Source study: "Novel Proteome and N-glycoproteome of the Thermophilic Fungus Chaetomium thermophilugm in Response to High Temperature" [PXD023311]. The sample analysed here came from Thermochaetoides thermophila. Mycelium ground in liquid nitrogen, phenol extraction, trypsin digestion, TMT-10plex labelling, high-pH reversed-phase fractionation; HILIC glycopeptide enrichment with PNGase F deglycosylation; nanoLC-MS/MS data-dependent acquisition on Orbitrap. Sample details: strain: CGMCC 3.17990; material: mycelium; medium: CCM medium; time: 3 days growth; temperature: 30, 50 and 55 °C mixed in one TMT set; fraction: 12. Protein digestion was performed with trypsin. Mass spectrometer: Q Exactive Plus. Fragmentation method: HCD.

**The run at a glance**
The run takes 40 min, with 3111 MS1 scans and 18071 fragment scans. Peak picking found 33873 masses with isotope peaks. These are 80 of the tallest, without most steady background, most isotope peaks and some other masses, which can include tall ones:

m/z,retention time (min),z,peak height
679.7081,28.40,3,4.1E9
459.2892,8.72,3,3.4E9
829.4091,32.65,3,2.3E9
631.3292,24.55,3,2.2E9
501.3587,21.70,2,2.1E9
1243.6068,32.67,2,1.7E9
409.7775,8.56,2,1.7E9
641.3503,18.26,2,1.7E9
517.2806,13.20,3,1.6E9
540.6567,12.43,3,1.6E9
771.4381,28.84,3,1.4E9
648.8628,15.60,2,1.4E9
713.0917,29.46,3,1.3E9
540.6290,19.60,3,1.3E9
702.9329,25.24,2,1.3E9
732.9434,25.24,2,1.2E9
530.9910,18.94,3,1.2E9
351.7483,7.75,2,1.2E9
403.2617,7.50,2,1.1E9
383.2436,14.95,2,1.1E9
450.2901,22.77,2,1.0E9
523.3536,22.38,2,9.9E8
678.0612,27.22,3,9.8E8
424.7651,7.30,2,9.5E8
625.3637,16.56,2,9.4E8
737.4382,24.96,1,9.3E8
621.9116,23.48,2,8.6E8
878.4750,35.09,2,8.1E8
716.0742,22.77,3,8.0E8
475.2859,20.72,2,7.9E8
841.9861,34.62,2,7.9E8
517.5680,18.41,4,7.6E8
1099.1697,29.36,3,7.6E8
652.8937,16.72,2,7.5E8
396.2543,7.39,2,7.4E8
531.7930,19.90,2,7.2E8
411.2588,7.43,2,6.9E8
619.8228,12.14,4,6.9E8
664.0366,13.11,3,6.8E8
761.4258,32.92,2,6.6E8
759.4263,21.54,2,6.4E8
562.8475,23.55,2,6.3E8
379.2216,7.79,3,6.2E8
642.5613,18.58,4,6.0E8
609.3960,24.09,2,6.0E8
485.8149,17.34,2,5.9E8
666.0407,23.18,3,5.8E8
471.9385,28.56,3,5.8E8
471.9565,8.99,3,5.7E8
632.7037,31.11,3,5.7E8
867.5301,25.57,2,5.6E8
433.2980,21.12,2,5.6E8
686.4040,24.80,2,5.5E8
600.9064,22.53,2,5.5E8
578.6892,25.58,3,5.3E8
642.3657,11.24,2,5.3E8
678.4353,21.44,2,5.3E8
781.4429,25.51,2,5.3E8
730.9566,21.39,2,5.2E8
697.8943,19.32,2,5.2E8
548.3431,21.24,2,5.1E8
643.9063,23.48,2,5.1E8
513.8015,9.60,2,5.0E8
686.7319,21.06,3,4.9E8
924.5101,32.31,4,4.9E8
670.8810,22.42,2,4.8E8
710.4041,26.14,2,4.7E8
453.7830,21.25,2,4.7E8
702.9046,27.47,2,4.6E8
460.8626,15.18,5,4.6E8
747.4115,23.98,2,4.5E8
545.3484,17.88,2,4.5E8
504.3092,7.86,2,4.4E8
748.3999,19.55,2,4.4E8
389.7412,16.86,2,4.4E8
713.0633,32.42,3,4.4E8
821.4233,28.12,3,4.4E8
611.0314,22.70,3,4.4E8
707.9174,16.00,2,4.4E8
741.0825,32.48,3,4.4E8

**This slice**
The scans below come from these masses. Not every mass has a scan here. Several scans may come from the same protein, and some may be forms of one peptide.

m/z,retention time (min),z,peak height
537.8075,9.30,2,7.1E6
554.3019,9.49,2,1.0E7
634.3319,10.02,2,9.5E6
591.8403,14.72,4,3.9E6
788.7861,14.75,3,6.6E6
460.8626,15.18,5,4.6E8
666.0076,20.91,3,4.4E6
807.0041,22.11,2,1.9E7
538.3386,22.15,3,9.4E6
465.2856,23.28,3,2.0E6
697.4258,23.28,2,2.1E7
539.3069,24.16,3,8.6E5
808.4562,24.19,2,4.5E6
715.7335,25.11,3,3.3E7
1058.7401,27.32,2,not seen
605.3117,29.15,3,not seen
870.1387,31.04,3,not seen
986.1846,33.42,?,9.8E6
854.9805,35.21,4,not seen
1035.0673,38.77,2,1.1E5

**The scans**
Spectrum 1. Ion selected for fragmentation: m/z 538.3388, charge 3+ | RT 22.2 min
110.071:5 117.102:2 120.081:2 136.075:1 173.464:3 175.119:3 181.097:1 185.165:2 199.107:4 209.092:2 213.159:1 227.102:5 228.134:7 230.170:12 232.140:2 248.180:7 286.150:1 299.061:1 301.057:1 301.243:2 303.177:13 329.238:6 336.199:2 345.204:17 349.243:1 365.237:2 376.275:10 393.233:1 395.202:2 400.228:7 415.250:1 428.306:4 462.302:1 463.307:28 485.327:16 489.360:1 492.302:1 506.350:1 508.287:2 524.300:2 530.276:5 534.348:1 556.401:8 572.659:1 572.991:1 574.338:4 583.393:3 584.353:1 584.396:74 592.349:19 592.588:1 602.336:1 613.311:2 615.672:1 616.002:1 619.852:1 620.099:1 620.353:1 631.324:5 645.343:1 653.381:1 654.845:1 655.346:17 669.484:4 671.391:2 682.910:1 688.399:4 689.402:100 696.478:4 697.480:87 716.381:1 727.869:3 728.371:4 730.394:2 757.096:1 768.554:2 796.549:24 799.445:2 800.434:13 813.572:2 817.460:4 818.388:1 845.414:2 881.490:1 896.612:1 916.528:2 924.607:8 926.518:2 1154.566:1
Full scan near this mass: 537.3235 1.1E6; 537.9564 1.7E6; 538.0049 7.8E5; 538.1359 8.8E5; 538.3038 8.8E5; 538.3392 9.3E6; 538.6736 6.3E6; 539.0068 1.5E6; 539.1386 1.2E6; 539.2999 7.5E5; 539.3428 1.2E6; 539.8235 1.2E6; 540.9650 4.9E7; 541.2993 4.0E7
Peak annotations:
376.275 → y1 +K[+229.1629]
463.307 → y2 +S
592.349 → y3 +E
689.402 → y4 +P
345.204 → y4^2+
817.460 → y5 +Q
916.528 → y6 +V
329.238 → b1 +[+229.1629]-V
428.306 → b2 +V
485.327 → b3 +G
584.396 → b4 +V
697.480 → b5 +I
796.549 → b6 +V
924.607 → b7 +Q
574.338 → y3-H2O
671.391 → y4-H2O
336.199 → y4-H2O^2+
799.445 → y5-H2O
800.434 → y5-NH3
400.228 → y5-H2O^2+
584.353 → y9-H2O^2+
301.243 → a1
556.401 → a4
669.484 → a5
768.554 → a6
896.612 → a7
185.165 → int. VI-CO
199.107 → int. PE-CO
209.092 → int. PE-H2O
213.159 → int. VI
227.102 → int. PE
228.134 → int. VQ
230.170 → cleaved tag
Putative peptide: [+229.1629]-VVGVIVQPESK[+229.1629] (confidence 0.99)
Source protein: Transmembrane 9 superfamily member (CTHT_0037530, G0S7Z3, Chaetomium thermophilum)

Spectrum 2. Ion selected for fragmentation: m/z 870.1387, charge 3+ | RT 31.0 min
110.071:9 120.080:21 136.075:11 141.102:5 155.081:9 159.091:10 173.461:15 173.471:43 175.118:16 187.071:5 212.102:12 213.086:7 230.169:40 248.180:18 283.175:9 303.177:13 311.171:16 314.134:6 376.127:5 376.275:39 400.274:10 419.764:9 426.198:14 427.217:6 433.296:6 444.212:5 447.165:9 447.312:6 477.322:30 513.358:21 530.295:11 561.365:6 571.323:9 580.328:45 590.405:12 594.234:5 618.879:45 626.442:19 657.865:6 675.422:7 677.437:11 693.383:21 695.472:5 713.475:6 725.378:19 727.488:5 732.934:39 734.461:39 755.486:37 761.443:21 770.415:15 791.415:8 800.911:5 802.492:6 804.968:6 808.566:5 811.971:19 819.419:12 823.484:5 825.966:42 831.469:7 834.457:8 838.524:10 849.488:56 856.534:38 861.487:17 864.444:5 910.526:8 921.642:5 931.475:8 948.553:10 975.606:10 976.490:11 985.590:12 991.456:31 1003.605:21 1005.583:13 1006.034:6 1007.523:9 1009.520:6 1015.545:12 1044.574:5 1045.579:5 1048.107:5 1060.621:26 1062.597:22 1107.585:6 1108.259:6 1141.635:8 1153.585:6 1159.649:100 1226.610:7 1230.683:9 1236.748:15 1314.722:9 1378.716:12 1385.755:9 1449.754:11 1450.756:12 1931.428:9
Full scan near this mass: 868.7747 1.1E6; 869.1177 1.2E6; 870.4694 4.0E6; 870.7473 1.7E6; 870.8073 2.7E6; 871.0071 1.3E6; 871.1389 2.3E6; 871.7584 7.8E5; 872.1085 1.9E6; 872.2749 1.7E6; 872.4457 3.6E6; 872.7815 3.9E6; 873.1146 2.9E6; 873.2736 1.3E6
Peak annotations:
376.275 → y1 +K[+229.1629]
477.322 → y2 +T
590.405 → y3 +L
677.437 → y4 +S
734.461 → y5 +G
849.488 → y6 +D
948.553 → y7 +V
1005.583 → y8 +G
1062.597 → y9 +G
1159.649 → y10 +P
580.328 → y10^2+
1230.683 → y11 +A
400.274 → b2 +[+229.1629]-GL
513.358 → b3 +I
626.442 → b4 +L
755.486 → b5 +E
856.534 → b6 +T
1003.605 → b7 +F
1060.621 → b8 +G
1378.716 → b11 +M[+15.9949]GN
1449.754 → b12 +A
831.469 → y6-H2O
1045.579 → y9-NH3
1141.635 → y10-H2O
571.323 → y10-H2O^2+
838.524 → b6-H2O
985.590 → b7-H2O
1314.722 → b11-CH4SO
1385.755 → b12-CH4SO
727.488 → a5
975.606 → a7
155.081 → int. PG
212.102 → int. PGG
311.171 → int. PGGV
376.127 → int. GM[+15.9949]GN
426.198 → int. PGGVD
120.080 → imm F
230.169 → cleaved tag
1450.756 → b12 iso1
Putative peptide: [+229.1629]-GLILETFGM[+15.9949]GNAPGGVDGSLTK[+229.1629] (confidence 0.99)
Source protein: asparaginase (CTHT_0061320, G0SFA1, Chaetomium thermophilum)

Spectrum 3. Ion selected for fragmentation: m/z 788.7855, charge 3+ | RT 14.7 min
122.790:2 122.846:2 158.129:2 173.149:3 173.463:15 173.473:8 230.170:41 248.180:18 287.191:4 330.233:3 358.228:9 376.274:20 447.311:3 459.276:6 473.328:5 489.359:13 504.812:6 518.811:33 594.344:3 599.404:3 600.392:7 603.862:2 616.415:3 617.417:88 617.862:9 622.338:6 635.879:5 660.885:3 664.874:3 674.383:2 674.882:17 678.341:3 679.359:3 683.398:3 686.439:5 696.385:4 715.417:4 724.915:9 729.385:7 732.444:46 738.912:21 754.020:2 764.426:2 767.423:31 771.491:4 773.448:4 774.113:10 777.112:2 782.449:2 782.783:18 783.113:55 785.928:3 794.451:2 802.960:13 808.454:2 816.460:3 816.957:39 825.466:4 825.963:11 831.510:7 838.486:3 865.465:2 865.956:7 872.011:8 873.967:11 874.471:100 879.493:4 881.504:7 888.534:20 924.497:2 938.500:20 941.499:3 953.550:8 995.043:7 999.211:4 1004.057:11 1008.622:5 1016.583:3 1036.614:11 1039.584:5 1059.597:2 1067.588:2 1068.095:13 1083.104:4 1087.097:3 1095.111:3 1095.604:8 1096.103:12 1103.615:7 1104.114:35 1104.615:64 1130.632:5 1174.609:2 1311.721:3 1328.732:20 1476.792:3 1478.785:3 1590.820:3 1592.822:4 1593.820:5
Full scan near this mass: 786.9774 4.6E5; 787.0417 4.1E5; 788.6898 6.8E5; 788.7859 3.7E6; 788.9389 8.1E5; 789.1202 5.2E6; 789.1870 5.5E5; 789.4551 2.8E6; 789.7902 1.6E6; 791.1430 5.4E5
Peak annotations:
376.274 → y1 +K[+229.1629]
489.359 → y2 +L
617.417 → y3 +Q
732.444 → y4 +N[+0.9840]
831.510 → y5 +V
888.534 → y6 +G
1016.583 → y7 +Q
1130.632 → y8 +N
1328.732 → y10 +PT
664.874 → y10^2+
872.011 → y12^2+ +GK[+229.1629]
953.550 → y13^2+ +Y
1004.057 → y14^2+ +T
1039.584 → y15^2+ +A
287.191 → b1 +[+229.1629]-G
358.228 → b2 +A
459.276 → b3 +T
622.338 → b4 +Y
679.359 → b5 +G
1036.614 → b6 +K[+229.1629]
518.811 → b6^2+
617.862 → b8^2+ +PT
674.882 → b9^2+ +N
738.912 → b10^2+ +Q
767.423 → b11^2+ +G
816.957 → b12^2+ +V
874.471 → b13^2+ +N[+0.9840]
938.500 → b14^2+ +Q
995.043 → b15^2+ +L
599.404 → y3-H2O
600.392 → y3-NH3
715.417 → y4-NH3
865.465 → b13-H2O^2+
865.956 → b13-NH3^2+
330.233 → a2
594.344 → a4
1008.622 → a6
782.783 → parent-H2O^3+
783.113 → parent-NH3^3+
230.170 → cleaved tag
Putative peptide: [+229.1629]-GATYGK[+229.1629]PTNQGVN[+0.9840]QLK[+229.1629] (confidence 0.99)
Source protein: Ribosomal protein L15 (CTHT_0002100, G0RZ88, Chaetomium thermophilum)

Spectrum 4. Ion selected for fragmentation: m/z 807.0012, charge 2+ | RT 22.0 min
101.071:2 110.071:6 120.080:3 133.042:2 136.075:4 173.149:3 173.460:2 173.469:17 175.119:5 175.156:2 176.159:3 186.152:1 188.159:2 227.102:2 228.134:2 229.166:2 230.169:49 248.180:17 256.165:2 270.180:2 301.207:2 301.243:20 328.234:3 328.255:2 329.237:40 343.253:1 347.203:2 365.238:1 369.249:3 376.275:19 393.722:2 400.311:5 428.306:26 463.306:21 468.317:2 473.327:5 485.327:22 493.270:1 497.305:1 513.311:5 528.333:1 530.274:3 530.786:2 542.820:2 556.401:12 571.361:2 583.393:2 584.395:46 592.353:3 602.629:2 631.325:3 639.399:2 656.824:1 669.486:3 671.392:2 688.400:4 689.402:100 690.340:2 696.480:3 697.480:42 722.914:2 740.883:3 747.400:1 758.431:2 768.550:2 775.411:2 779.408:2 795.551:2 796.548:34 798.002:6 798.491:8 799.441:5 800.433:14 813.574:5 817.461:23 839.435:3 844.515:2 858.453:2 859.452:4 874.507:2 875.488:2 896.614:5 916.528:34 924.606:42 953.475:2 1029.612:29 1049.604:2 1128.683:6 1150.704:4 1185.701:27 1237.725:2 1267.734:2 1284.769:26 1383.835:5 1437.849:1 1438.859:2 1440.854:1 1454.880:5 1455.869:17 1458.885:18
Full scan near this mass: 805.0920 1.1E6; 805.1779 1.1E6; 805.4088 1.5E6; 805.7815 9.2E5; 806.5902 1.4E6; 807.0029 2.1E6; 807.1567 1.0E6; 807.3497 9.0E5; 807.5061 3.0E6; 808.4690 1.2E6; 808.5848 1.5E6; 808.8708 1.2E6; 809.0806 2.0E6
The same neutral mass as scan 1, in a different charge state and at about the same time. Recurring here: that scan's b6, b7, y1, y2, y3, y4, y5 and y6.
Peak annotations:
376.275 → y1 +K[+229.1629]
463.306 → y2 +S
592.353 → y3 +E
689.402 → y4 +P
817.461 → y5 +Q
916.528 → y6 +V
1029.612 → y7 +I
1128.683 → y8 +V
1185.701 → y9 +G
1284.769 → y10 +V
329.237 → b1 +[+229.1629]-V
428.306 → b2 +V
485.327 → b3 +G
584.395 → b4 +V
697.480 → b5 +I
796.548 → b6 +V
924.606 → b7 +Q
1150.704 → b9 +PE
1237.725 → b10 +S
671.392 → y4-H2O
800.433 → y5-NH3
1267.734 → y10-NH3
301.243 → a1
400.311 → a2
556.401 → a4
669.486 → a5
768.550 → a6
896.614 → a7
798.002 → parent-H2O^2+
798.491 → parent-NH3^2+
227.102 → int. PE
228.134 → int. VQ
256.165 → int. VGV
270.180 → int. GVI
369.249 → int. VGVI
101.071 → imm Q
230.169 → cleaved tag
Putative peptide: [+229.1629]-VVGVIVQPESK[+229.1629] (confidence 0.99)
Source protein: Transmembrane 9 superfamily member (CTHT_0037530, G0S7Z3, Chaetomium thermophilum)

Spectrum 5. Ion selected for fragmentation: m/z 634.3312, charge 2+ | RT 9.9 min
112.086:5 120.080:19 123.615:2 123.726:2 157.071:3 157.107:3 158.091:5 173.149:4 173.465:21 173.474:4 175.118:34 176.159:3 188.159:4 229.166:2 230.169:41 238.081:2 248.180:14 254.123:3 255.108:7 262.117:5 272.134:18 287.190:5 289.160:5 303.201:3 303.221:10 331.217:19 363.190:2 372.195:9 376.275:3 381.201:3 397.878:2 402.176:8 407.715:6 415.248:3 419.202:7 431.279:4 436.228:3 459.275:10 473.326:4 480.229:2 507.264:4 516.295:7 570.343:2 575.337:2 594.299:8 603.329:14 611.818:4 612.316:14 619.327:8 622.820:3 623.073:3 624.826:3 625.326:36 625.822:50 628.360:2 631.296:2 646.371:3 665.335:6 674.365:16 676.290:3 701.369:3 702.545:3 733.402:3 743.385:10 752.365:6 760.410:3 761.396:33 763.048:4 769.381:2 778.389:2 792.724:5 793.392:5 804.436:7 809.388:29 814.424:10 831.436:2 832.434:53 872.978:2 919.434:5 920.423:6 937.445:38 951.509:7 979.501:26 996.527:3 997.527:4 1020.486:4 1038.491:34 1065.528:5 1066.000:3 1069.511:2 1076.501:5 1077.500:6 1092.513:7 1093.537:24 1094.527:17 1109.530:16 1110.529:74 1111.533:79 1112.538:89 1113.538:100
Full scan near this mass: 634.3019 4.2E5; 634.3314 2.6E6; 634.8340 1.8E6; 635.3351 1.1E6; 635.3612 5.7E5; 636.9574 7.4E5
Peak annotations:
175.118 → y1 +R
289.160 → y2 +N
436.228 → y3 +F
507.264 → y4 +A
594.299 → y5 +S
665.335 → y6 +A
752.365 → y7 +S
809.388 → y8 +G
937.445 → y9 +Q
331.217 → b1 +[+229.1629]-T
459.275 → b2 +Q
516.295 → b3 +G
603.329 → b4 +S
674.365 → b5 +A
761.396 → b6 +S
832.434 → b7 +A
979.501 → b8 +F
1093.537 → b9 +N
157.107 → y1-H2O
158.091 → y1-NH3
272.134 → y2-NH3
419.202 → y3-NH3
919.434 → y9-H2O
920.423 → y9-NH3
743.385 → b6-H2O
814.424 → b7-H2O
303.221 → a1
431.279 → a2
575.337 → a4
646.371 → a5
733.402 → a6
804.436 → a7
951.509 → a8
625.326 → parent-H2O^2+
625.822 → parent-NH3^2+
262.117 → int. FN
112.086 → imm R-NH3
120.080 → imm F
230.169 → cleaved tag
Putative peptide: [+229.1629]-TQGSASAFNR (confidence 0.99)
Source protein: Eukaryotic translation initiation factor 3 subunit C (NIP1, G0SFL2, Chaetomium thermophilum)

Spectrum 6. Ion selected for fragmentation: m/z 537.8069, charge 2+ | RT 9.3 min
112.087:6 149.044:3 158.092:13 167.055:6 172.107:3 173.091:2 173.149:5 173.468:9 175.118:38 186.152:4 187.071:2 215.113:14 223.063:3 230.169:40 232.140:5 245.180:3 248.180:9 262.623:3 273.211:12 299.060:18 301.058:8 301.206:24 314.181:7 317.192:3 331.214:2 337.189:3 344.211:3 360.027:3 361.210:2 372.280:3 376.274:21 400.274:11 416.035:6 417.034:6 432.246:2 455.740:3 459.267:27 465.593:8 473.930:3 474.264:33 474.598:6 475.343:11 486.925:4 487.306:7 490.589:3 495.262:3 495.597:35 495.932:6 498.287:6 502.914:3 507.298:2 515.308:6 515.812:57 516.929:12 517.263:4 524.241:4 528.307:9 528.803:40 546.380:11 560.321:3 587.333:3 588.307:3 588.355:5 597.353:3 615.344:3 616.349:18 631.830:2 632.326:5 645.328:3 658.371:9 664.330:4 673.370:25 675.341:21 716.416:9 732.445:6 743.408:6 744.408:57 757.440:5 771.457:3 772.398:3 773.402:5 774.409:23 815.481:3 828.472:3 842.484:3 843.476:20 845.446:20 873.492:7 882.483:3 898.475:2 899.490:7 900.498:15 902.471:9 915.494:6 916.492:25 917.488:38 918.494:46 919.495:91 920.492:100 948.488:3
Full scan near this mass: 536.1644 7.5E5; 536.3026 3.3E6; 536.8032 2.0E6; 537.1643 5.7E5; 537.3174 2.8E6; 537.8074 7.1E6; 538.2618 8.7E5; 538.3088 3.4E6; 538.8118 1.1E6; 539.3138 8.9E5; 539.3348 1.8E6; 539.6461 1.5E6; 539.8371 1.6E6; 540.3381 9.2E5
Peak annotations:
175.118 → y1 +R
232.140 → y2 +G
459.267 → y5 +GAV
588.307 → y6 +E
675.341 → y7 +S
774.409 → y8 +V
301.206 → b1 +[+229.1629]-A
400.274 → b2 +V
487.306 → b3 +S
616.349 → b4 +E
673.370 → b5 +G
744.408 → b6 +A
843.476 → b7 +V
900.498 → b8 +G
158.092 → y1-NH3
215.113 → y2-NH3
314.181 → y3-NH3
882.483 → b8-H2O
273.211 → a1
372.280 → a2
588.355 → a4
716.416 → a6
815.481 → a7
528.803 → parent-H2O^2+
112.087 → imm R-NH3
230.169 → cleaved tag
Putative peptide: [+229.1629]-AVSEGAVGR (confidence 0.99)
Source protein: Protein DOM34 homolog (CTHT_0072650, G0SFZ0, Chaetomium thermophilum)

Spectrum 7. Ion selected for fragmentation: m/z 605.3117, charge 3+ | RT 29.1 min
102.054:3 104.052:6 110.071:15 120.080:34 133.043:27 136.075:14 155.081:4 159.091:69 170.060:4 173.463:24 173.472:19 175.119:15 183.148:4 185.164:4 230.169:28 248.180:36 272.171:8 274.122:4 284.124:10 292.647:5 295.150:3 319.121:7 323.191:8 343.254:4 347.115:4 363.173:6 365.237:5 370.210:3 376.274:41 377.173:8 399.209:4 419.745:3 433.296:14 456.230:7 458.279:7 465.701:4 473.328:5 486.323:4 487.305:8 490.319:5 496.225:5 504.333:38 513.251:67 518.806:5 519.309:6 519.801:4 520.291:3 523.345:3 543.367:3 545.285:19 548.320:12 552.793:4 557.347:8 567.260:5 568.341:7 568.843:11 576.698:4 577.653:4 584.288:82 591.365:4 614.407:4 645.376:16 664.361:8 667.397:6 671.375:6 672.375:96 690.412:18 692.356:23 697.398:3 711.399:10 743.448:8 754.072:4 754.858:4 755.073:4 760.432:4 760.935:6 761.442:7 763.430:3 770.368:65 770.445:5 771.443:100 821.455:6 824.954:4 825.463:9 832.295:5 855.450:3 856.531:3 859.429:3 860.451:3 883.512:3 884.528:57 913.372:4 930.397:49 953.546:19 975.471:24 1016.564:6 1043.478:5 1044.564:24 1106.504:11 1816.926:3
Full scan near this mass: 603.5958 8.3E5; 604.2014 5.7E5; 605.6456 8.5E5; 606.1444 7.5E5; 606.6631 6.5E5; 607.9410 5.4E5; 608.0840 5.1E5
Peak annotations:
175.119 → y1 +R
399.209 → y3 +SH
456.230 → y4 +G
513.251 → y5 +G
584.288 → y6 +A
292.647 → y6^2+
770.368 → y7 +W
930.397 → y8 +C[+57.0215]
465.701 → y8^2+
1043.478 → y9 +L
343.254 → b1 +[+229.1629]-L
458.279 → b2 +D
557.347 → b3 +V
672.375 → b4 +D
771.443 → b5 +V
884.528 → b6 +L
1044.564 → b7 +C[+57.0215]
295.150 → y2-NH3
496.225 → y5-NH3
567.260 → y6-NH3
377.173 → y7-NH3^2+
913.372 → y8-NH3
743.448 → a5
856.531 → a6
1016.564 → a7
274.122 → int. LC[+57.0215]
319.121 → int. C[+57.0215]W-CO
347.115 → int. C[+57.0215]W
110.071 → imm H
133.043 → imm C(cam)
159.091 → imm W
230.169 → cleaved tag
Putative peptide: [+229.1629]-LDVDVLC[+57.0215]WAGGSHR (confidence 0.99)
Source protein: Vacuolar protein sorting-associated protein 29 (CTHT_0002370, G0RZB5, Chaetomium thermophilum)

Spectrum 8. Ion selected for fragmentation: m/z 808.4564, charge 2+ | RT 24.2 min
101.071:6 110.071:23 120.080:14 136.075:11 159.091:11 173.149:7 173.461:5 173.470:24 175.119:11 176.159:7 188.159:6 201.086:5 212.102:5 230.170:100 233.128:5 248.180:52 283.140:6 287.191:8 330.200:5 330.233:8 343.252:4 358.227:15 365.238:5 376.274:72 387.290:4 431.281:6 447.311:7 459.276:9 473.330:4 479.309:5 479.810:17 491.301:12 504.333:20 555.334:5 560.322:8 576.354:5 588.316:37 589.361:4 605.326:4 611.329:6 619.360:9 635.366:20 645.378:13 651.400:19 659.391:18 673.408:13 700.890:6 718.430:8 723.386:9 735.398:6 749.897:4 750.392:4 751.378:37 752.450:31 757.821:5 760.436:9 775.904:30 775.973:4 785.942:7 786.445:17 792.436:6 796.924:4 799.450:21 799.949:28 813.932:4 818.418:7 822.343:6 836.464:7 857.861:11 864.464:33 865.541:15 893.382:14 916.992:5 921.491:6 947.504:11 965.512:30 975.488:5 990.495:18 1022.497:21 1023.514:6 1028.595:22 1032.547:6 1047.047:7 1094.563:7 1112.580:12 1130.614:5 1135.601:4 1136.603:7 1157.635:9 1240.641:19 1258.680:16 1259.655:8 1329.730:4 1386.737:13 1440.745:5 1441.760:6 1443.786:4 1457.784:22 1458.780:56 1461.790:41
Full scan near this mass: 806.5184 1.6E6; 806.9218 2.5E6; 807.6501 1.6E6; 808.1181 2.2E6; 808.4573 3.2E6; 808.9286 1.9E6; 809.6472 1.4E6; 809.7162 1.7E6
Peak annotations:
376.274 → y1 +K[+229.1629]
504.333 → y2 +Q
651.400 → y3 +F
752.450 → y4 +T
865.541 → y5 +L
1028.595 → y6 +Y
1157.635 → y7 +E
1258.680 → y8 +T
1329.730 → y9 +A
287.191 → b1 +[+229.1629]-G
358.227 → b2 +A
459.276 → b3 +T
588.316 → b4 +E
751.378 → b5 +Y
864.464 → b6 +L
965.512 → b7 +T
1112.580 → b8 +F
1240.641 → b9 +Q
947.504 → b7-H2O
1094.563 → b8-H2O
330.233 → a2
431.281 → a3
560.322 → a4
723.386 → a5
836.464 → a6
799.450 → parent-H2O^2+
799.949 → parent-NH3^2+
101.071 → imm Q
120.080 → imm F
136.075 → imm Y
230.170 → cleaved tag
Putative peptide: [+229.1629]-GATEYLTFQK[+229.1629] (confidence 0.99)
Source protein: non-specific serine/threonine protein kinase (CTHT_0007310, G0RYN4, Chaetomium thermophilum)

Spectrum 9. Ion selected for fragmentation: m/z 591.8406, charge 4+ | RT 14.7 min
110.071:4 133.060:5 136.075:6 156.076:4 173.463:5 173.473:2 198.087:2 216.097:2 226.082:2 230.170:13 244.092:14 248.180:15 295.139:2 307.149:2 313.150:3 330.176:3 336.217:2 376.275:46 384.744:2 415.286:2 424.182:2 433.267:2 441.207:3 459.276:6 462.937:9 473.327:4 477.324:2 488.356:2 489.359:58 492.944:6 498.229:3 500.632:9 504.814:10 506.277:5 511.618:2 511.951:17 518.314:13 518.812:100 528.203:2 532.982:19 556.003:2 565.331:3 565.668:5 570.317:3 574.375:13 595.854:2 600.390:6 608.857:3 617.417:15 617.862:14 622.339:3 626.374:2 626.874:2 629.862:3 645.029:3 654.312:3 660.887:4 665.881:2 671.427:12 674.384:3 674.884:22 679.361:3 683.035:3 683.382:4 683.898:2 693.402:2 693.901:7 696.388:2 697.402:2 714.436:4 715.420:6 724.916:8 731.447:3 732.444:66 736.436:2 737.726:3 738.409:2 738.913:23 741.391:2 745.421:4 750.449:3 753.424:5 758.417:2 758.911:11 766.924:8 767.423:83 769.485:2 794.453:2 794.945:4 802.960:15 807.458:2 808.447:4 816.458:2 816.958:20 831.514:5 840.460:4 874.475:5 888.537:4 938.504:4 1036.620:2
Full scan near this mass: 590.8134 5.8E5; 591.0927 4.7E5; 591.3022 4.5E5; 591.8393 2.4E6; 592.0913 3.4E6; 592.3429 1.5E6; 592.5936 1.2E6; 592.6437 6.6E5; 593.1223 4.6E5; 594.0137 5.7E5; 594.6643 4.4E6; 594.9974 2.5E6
The same neutral mass as scan 3, at another charge and at about the same time. Shared peaks include that scan's b13^2+, b14^2+, y1, y2, y3, y4, y5 and y6.
Peak annotations:
376.275 → y1 +K[+229.1629]
489.359 → y2 +L
617.417 → y3 +Q
732.444 → y4 +N[+0.9840]
831.514 → y5 +V
888.537 → y6 +G
459.276 → b3 +[+229.1629]-GAT
622.339 → b4 +Y
679.361 → b5 +G
1036.620 → b6 +K[+229.1629]
518.812 → b6^2+
617.862 → b8^2+ +PT
674.884 → b9^2+ +N
738.913 → b10^2+ +Q
767.423 → b11^2+ +G
816.958 → b12^2+ +V
874.475 → b13^2+ +N[+0.9840]
938.504 → b14^2+ +Q
600.390 → y3-NH3
714.436 → y4-H2O
715.420 → y4-NH3
608.857 → b8-H2O^2+
665.881 → b9-H2O^2+
758.417 → b11-H2O^2+
758.911 → b11-NH3^2+
808.447 → b12-NH3^2+
198.087 → int. TN-H2O
216.097 → int. TN
244.092 → int. N[+0.9840]Q
295.139 → int. PTN-H2O
313.150 → int. PTN
415.286 → int. GK[+229.1629]
441.207 → int. PTNQ
498.229 → int. PTNQG
136.075 → imm Y
230.170 → cleaved tag
Putative peptide: [+229.1629]-GATYGK[+229.1629]PTNQGVN[+0.9840]QLK[+229.1629] (confidence 0.99)
Source protein: Ribosomal protein L15 (CTHT_0002100, G0RZ88, Chaetomium thermophilum)

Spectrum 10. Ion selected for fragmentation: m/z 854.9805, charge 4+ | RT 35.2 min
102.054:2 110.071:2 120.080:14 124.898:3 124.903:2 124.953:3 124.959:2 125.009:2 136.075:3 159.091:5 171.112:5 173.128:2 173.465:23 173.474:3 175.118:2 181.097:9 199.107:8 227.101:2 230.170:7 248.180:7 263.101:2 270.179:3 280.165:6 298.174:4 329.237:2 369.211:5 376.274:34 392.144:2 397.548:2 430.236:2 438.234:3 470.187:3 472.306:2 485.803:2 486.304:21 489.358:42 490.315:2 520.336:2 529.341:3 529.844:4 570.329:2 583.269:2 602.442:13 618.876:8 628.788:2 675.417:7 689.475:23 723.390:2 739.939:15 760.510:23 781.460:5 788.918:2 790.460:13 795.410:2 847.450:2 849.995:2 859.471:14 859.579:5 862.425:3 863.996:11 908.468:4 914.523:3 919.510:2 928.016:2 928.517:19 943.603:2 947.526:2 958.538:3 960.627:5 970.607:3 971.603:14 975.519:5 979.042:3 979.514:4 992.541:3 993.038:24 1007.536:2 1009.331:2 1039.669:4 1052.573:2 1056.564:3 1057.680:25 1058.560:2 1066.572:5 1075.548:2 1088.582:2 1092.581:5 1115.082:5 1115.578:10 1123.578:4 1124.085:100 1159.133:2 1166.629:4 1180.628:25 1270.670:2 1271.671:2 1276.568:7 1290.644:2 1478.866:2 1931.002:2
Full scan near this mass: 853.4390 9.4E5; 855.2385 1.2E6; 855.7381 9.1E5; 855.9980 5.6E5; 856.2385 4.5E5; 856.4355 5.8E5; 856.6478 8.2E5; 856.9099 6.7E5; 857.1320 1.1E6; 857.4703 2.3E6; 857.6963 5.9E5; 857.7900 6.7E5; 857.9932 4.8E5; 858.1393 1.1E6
Peak annotations:
376.274 → y1 +K[+229.1629]
489.358 → y2 +L
602.442 → y3 +L
689.475 → y4 +S
760.510 → y5 +A
859.579 → y6 +V
960.627 → y7 +T
1057.680 → y8 +P
529.341 → y8^2+
781.460 → y12^2+
919.510 → y14^2+ +FE
329.237 → b1 +[+229.1629]-V
971.603 → b5
486.304 → b5^2+
618.876 → b8^2+ +PPA
675.417 → b9^2+ +L
1478.866 → b10 +E
739.939 → b10^2+
790.460 → b11^2+ +T
863.996 → b12^2+ +F
928.517 → b13^2+ +E
993.038 → b14^2+ +E
1066.572 → b15^2+ +F
1124.085 → b16^2+ +D
1180.628 → b17^2+ +I
943.603 → y7-NH3
472.306 → y7-NH3^2+
1039.669 → y8-H2O
520.336 → y8-H2O^2+
1166.629 → y19-NH3^2+
1115.082 → b16-H2O^2+
1115.578 → b16-NH3^2+
1270.670 → b19-H2O^2+
171.112 → int. VA
181.097 → int. PT-H2O
199.107 → int. PT
263.101 → int. FD
280.165 → int. PTV-H2O
298.174 → int. PTV
369.211 → int. PTVA
392.144 → int. EFD
102.054 → imm E
120.080 → imm F
230.170 → cleaved tag
529.844 → y8^2+ iso1
Putative peptide: [+229.1629]-VNNGK[+229.1629]PPALETFEEFDIPTVASLLK[+229.1629] (confidence 0.90)
Source protein: Putative rho-GTPase-activating protein (CTHT_0029220, G0S834, Chaetomium thermophilum)

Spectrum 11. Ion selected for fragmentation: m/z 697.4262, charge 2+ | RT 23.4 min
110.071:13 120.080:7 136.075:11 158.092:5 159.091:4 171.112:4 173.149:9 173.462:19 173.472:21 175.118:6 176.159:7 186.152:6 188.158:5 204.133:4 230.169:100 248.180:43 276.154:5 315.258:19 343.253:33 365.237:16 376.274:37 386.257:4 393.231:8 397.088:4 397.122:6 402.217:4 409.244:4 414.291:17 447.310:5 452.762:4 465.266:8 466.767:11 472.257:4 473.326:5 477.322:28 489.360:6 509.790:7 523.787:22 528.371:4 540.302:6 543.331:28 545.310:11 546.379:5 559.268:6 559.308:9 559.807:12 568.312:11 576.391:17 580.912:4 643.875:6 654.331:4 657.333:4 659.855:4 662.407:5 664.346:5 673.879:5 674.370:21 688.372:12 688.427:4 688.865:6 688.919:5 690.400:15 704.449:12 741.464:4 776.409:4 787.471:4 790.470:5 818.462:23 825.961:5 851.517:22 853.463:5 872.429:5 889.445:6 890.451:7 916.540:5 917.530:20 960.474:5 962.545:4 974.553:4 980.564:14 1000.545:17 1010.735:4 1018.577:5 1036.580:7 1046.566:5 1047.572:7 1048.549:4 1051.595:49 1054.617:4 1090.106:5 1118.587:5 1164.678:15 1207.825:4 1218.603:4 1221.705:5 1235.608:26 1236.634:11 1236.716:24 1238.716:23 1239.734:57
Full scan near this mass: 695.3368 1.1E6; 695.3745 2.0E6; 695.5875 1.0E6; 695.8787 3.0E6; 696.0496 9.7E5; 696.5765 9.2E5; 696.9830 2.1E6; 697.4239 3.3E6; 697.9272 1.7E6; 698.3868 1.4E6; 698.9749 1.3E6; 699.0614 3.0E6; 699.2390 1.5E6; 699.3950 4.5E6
Peak annotations:
376.274 → y1 +K[+229.1629]
477.322 → y2 +T
576.391 → y3 +V
704.449 → y4 +Q
851.517 → y5 +F
980.564 → y6 +E
1051.595 → y7 +A
343.253 → b1 +[+229.1629]-I
414.291 → b2 +A
543.331 → b3 +E
690.400 → b4 +F
818.462 → b5 +Q
917.530 → b6 +V
1018.577 → b7 +T
962.545 → y6-H2O
315.258 → a1
662.407 → a4
120.080 → imm F
230.169 → cleaved tag
Putative peptide: [+229.1629]-IAEFQVTK[+229.1629] (confidence 0.99)
Source protein: asparaginase (CTHT_0061320, G0SFA1, Chaetomium thermophilum)

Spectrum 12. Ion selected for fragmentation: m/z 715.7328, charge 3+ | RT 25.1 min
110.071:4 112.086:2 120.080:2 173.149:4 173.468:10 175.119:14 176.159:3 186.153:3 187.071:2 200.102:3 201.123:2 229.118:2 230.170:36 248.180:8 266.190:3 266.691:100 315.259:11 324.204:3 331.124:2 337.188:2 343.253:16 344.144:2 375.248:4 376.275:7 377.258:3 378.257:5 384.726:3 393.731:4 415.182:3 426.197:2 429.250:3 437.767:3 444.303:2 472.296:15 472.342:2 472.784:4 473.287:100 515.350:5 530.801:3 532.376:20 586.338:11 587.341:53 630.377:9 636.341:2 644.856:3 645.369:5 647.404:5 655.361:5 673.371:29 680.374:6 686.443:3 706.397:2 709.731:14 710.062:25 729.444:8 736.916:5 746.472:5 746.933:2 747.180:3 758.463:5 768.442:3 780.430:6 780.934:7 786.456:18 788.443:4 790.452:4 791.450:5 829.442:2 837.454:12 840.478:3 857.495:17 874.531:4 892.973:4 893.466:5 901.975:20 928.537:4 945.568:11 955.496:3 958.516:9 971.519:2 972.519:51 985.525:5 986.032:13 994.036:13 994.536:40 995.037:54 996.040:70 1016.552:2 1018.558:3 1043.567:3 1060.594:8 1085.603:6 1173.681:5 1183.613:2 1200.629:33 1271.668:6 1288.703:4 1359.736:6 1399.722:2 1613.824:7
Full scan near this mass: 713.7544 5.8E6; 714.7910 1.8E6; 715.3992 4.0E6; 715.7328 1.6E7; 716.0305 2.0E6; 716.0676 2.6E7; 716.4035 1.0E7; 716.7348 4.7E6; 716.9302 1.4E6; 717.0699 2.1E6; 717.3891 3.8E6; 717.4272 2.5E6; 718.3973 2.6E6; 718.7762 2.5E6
Peak annotations:
175.119 → y1 +R
532.376 → y2 +K[+229.1629]
266.691 → y2^2+
647.404 → y3 +D
324.204 → y3^2+
746.472 → y4 +V
874.531 → y5 +Q
437.767 → y5^2+
945.568 → y6 +A
473.287 → y6^2+
1060.594 → y7 +D
530.801 → y7^2+
1173.681 → y8 +L
587.341 → y8^2+
1288.703 → y9 +D
644.856 → y9^2+
1359.736 → y10 +A
680.374 → y10^2+
736.916 → y11^2+ +I
780.430 → y12^2+ +S
837.454 → y13^2+ +N
901.975 → y14^2+ +E
343.253 → b1 +[+229.1629]-I
472.296 → b2 +E
586.338 → b3 +N
673.371 → b4 +S
786.456 → b5 +I
857.495 → b6 +A
972.519 → b7 +D
1085.603 → b8 +L
1200.629 → b9 +D
1271.668 → b10 +A
1399.722 → b11 +Q
1613.824 → b13 +VD
515.350 → y2-NH3
630.377 → y3-NH3
729.444 → y4-NH3
928.537 → y6-NH3
1043.567 → y7-NH3
636.341 → y9-NH3^2+
892.973 → y14-H2O^2+
893.466 → y14-NH3^2+
655.361 → b4-H2O
768.442 → b5-H2O
955.496 → b7-NH3
1183.613 → b9-NH3
315.259 → a1
444.303 → a2
758.463 → a5
709.731 → parent-H2O^3+
710.062 → parent-NH3^3+
187.071 → int. AD
200.102 → int. AQ
201.123 → int. SI
229.118 → int. DL
331.124 → int. ENS
344.144 → int. DLD
415.182 → int. ADLD
112.086 → imm R-NH3
230.170 → cleaved tag
780.934 → y12^2+ iso1
Putative peptide: [+229.1629]-IENSIADLDAQVDK[+229.1629]R (confidence 0.99)
Source protein: Uncharacterized protein (CTHT_0015210, G0S1X7, Chaetomium thermophilum)

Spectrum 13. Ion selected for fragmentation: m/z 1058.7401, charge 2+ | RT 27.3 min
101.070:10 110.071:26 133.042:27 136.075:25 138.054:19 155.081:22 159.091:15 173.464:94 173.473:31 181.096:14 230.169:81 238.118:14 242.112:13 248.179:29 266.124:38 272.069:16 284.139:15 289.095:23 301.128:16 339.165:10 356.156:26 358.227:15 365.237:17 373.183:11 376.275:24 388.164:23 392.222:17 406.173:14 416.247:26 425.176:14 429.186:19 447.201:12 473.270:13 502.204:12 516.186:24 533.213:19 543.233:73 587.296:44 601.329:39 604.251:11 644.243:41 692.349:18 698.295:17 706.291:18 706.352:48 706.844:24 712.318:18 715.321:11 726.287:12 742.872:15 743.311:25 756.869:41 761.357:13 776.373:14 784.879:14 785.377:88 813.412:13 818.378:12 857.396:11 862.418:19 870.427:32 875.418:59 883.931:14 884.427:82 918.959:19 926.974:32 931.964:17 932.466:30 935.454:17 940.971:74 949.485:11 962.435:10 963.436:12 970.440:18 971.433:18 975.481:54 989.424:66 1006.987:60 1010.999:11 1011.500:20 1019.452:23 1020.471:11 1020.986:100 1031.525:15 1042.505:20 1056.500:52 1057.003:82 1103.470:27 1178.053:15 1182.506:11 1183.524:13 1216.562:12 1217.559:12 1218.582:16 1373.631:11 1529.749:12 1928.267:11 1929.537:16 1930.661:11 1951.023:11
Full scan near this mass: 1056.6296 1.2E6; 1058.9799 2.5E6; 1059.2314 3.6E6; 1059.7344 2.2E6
Peak annotations: no ion series assigned
Putative peptide: no confident match

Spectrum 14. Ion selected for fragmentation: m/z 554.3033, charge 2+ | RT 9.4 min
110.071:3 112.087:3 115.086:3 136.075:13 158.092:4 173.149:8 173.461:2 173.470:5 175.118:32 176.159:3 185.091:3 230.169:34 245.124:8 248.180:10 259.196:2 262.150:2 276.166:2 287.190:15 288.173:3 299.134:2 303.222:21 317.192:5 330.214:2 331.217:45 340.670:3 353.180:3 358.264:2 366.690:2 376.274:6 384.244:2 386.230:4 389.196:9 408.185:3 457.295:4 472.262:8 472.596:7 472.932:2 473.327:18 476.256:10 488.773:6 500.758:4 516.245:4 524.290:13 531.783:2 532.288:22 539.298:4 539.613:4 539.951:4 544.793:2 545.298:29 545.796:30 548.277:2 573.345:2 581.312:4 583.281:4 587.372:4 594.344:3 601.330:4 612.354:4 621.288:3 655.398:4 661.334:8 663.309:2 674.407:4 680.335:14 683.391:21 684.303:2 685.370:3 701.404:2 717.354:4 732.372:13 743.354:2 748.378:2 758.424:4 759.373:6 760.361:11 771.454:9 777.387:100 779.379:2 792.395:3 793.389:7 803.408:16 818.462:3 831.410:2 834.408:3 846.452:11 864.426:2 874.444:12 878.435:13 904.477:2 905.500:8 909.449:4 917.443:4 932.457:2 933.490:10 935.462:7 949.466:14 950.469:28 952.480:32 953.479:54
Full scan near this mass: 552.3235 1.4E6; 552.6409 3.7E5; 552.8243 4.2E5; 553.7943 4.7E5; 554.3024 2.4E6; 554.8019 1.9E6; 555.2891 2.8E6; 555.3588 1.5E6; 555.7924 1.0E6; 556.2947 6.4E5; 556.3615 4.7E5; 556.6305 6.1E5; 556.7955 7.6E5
Peak annotations:
175.118 → y1 +R
262.150 → y2 +S
583.281 → y5 +SAY
680.335 → y6 +P
340.670 → y6^2+
777.387 → y7 +P
389.196 → y7^2+
331.217 → b1 +[+229.1629]-T
612.354 → b4 +PPS
683.391 → b5 +A
846.452 → b6 +Y
933.490 → b7 +S
158.092 → y1-NH3
245.124 → y2-NH3
408.185 → y3-NH3
663.309 → y6-NH3
759.373 → y7-H2O
760.361 → y7-NH3
594.344 → b4-H2O
303.222 → a1
655.398 → a5
818.462 → a6
545.298 → parent-H2O^2+
185.091 → int. PS
353.180 → int. PPSA
516.245 → int. PPSAY
112.087 → imm R-NH3
136.075 → imm Y
230.169 → cleaved tag
545.796 → parent-H2O^2+ iso1
Putative peptide: [+229.1629]-TPPSAYSR (confidence 0.95)
Source protein: asparaginase (CTHT_0061320, G0SFA1, Chaetomium thermophilum)

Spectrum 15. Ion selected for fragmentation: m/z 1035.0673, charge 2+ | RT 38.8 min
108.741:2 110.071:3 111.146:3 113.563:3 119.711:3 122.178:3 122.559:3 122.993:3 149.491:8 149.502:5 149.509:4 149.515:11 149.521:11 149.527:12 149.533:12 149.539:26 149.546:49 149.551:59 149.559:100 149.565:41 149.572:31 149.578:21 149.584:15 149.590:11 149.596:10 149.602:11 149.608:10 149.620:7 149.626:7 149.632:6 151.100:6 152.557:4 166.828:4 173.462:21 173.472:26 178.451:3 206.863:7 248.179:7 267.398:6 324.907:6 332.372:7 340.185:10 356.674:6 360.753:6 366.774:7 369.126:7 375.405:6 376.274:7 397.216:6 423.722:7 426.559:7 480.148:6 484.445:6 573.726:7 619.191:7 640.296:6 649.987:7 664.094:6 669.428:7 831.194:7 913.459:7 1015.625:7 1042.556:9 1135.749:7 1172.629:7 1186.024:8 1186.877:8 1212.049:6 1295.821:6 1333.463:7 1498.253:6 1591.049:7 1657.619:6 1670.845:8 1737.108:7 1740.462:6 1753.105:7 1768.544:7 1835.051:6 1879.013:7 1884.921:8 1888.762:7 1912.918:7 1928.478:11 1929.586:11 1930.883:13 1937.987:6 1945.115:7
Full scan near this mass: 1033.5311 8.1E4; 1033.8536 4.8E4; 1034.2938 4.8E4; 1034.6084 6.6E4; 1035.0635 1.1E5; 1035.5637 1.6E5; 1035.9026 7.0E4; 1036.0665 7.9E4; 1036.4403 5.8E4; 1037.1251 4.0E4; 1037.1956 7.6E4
Peak annotations: no ion series assigned
Putative peptide: none found

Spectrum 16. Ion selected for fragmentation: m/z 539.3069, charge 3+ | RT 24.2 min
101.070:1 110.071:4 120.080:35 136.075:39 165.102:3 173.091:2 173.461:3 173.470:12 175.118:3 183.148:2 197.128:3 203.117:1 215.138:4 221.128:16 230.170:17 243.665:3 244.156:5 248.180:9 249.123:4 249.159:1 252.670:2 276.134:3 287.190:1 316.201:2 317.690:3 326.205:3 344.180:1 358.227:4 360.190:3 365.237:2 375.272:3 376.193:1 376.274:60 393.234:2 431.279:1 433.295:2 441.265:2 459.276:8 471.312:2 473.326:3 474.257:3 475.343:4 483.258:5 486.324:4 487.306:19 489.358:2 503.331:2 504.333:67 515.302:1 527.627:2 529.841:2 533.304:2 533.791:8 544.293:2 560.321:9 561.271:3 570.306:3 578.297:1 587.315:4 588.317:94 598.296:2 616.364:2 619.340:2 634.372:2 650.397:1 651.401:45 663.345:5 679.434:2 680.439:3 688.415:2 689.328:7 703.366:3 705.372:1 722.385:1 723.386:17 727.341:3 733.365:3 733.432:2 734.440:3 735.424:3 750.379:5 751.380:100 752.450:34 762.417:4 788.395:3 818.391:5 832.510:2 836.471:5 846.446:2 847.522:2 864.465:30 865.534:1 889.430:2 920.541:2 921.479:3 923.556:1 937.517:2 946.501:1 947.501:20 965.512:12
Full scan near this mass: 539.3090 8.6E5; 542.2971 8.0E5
Same neutral mass as scan 8, at another charge and at about the same time. The peaks in common include that scan's b5, b6, b7, y1, y2, y3, y4 and y5.
Peak annotations:
376.274 → y1 +K[+229.1629]
504.333 → y2 +Q
252.670 → y2^2+
651.401 → y3 +F
326.205 → y3^2+
752.450 → y4 +T
865.534 → y5 +L
287.190 → b1 +[+229.1629]-G
358.227 → b2 +A
459.276 → b3 +T
588.317 → b4 +E
751.380 → b5 +Y
864.465 → b6 +L
965.512 → b7 +T
486.324 → y2-H2O
487.306 → y2-NH3
244.156 → y2-NH3^2+
634.372 → y3-NH3
317.690 → y3-NH3^2+
734.440 → y4-H2O
735.424 → y4-NH3
847.522 → y5-H2O
441.265 → b3-H2O
570.306 → b4-H2O
733.365 → b5-H2O
846.446 → b6-H2O
947.501 → b7-H2O
431.279 → a3
560.321 → a4
723.386 → a5
836.471 → a6
937.517 → a7
533.304 → parent-H2O^3+
173.091 → int. AT
197.128 → int. LT-H2O
215.138 → int. LT
221.128 → int. TF-CO
249.123 → int. TF
276.134 → int. FQ
101.070 → imm Q
120.080 → imm F
136.075 → imm Y
230.170 → cleaved tag
Putative peptide: [+229.1629]-GATEYLTFQK[+229.1629] (confidence 0.99)
Source protein: non-specific serine/threonine protein kinase (CTHT_0007310, G0RYN4, Chaetomium thermophilum)

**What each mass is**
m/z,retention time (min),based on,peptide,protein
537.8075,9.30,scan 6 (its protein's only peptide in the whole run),[+229.1629]-AVSEGAVGR,Protein DOM34 homolog (G0SFZ0) (rests on one peptide)
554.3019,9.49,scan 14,[+229.1629]-TPPSAYSR,asparaginase (G0SFA1)
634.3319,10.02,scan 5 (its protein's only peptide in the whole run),[+229.1629]-TQGSASAFNR,NIP1 (rests on one peptide)
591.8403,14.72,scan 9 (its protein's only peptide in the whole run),[+229.1629]-GATYGK[+229.1629]PTNQGVN[+0.9840]QLK[+229.1629],Ribosomal protein L15 (G0RZ88) (rests on one peptide)
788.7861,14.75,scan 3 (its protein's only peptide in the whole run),[+229.1629]-GATYGK[+229.1629]PTNQGVN[+0.9840]QLK[+229.1629],Ribosomal protein L15 (G0RZ88) (rests on one peptide)
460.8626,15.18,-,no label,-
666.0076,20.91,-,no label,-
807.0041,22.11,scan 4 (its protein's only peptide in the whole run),[+229.1629]-VVGVIVQPESK[+229.1629],Transmembrane 9 superfamily member (G0S7Z3) (rests on one peptide)
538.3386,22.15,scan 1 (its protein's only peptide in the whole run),[+229.1629]-VVGVIVQPESK[+229.1629],Transmembrane 9 superfamily member (G0S7Z3) (rests on one peptide)
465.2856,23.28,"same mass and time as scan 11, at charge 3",[+229.1629]-IAEFQVTK[+229.1629],asparaginase (G0SFA1)
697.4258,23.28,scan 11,[+229.1629]-IAEFQVTK[+229.1629],asparaginase (G0SFA1)
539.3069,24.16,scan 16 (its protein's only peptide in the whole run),[+229.1629]-GATEYLTFQK[+229.1629],non-specific serine/threonine protein kinase (G0RYN4) (rests on one peptide)
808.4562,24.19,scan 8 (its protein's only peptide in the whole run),[+229.1629]-GATEYLTFQK[+229.1629],non-specific serine/threonine protein kinase (G0RYN4) (rests on one peptide)
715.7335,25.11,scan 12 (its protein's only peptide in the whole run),[+229.1629]-IENSIADLDAQVDK[+229.1629]R,Uncharacterized protein (G0S1X7) (rests on one peptide)
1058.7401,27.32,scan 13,no label,-
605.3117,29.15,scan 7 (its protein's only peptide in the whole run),[+229.1629]-LDVDVLC[+57.0215]WAGGSHR,Vacuolar protein sorting-associated protein 29 (G0RZB5) (rests on one peptide)
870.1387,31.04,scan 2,[+229.1629]-GLILETFGM[+15.9949]GNAPGGVDGSLTK[+229.1629],asparaginase (G0SFA1)
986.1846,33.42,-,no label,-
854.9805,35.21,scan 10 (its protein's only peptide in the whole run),[+229.1629]-VNNGK[+229.1629]PPALETFEEFDIPTVASLLK[+229.1629],Putative rho-GTPase-activating protein (G0S834) (rests on one peptide)
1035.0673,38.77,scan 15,no label,-

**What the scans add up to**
- Scans 2, 11 and 14: 3 peptides of asparaginase (CTHT_0061320, G0SFA1, Chaetomium thermophilum). These scans cover residues 81-88, 244-251 and 283-304 of its 593 residues.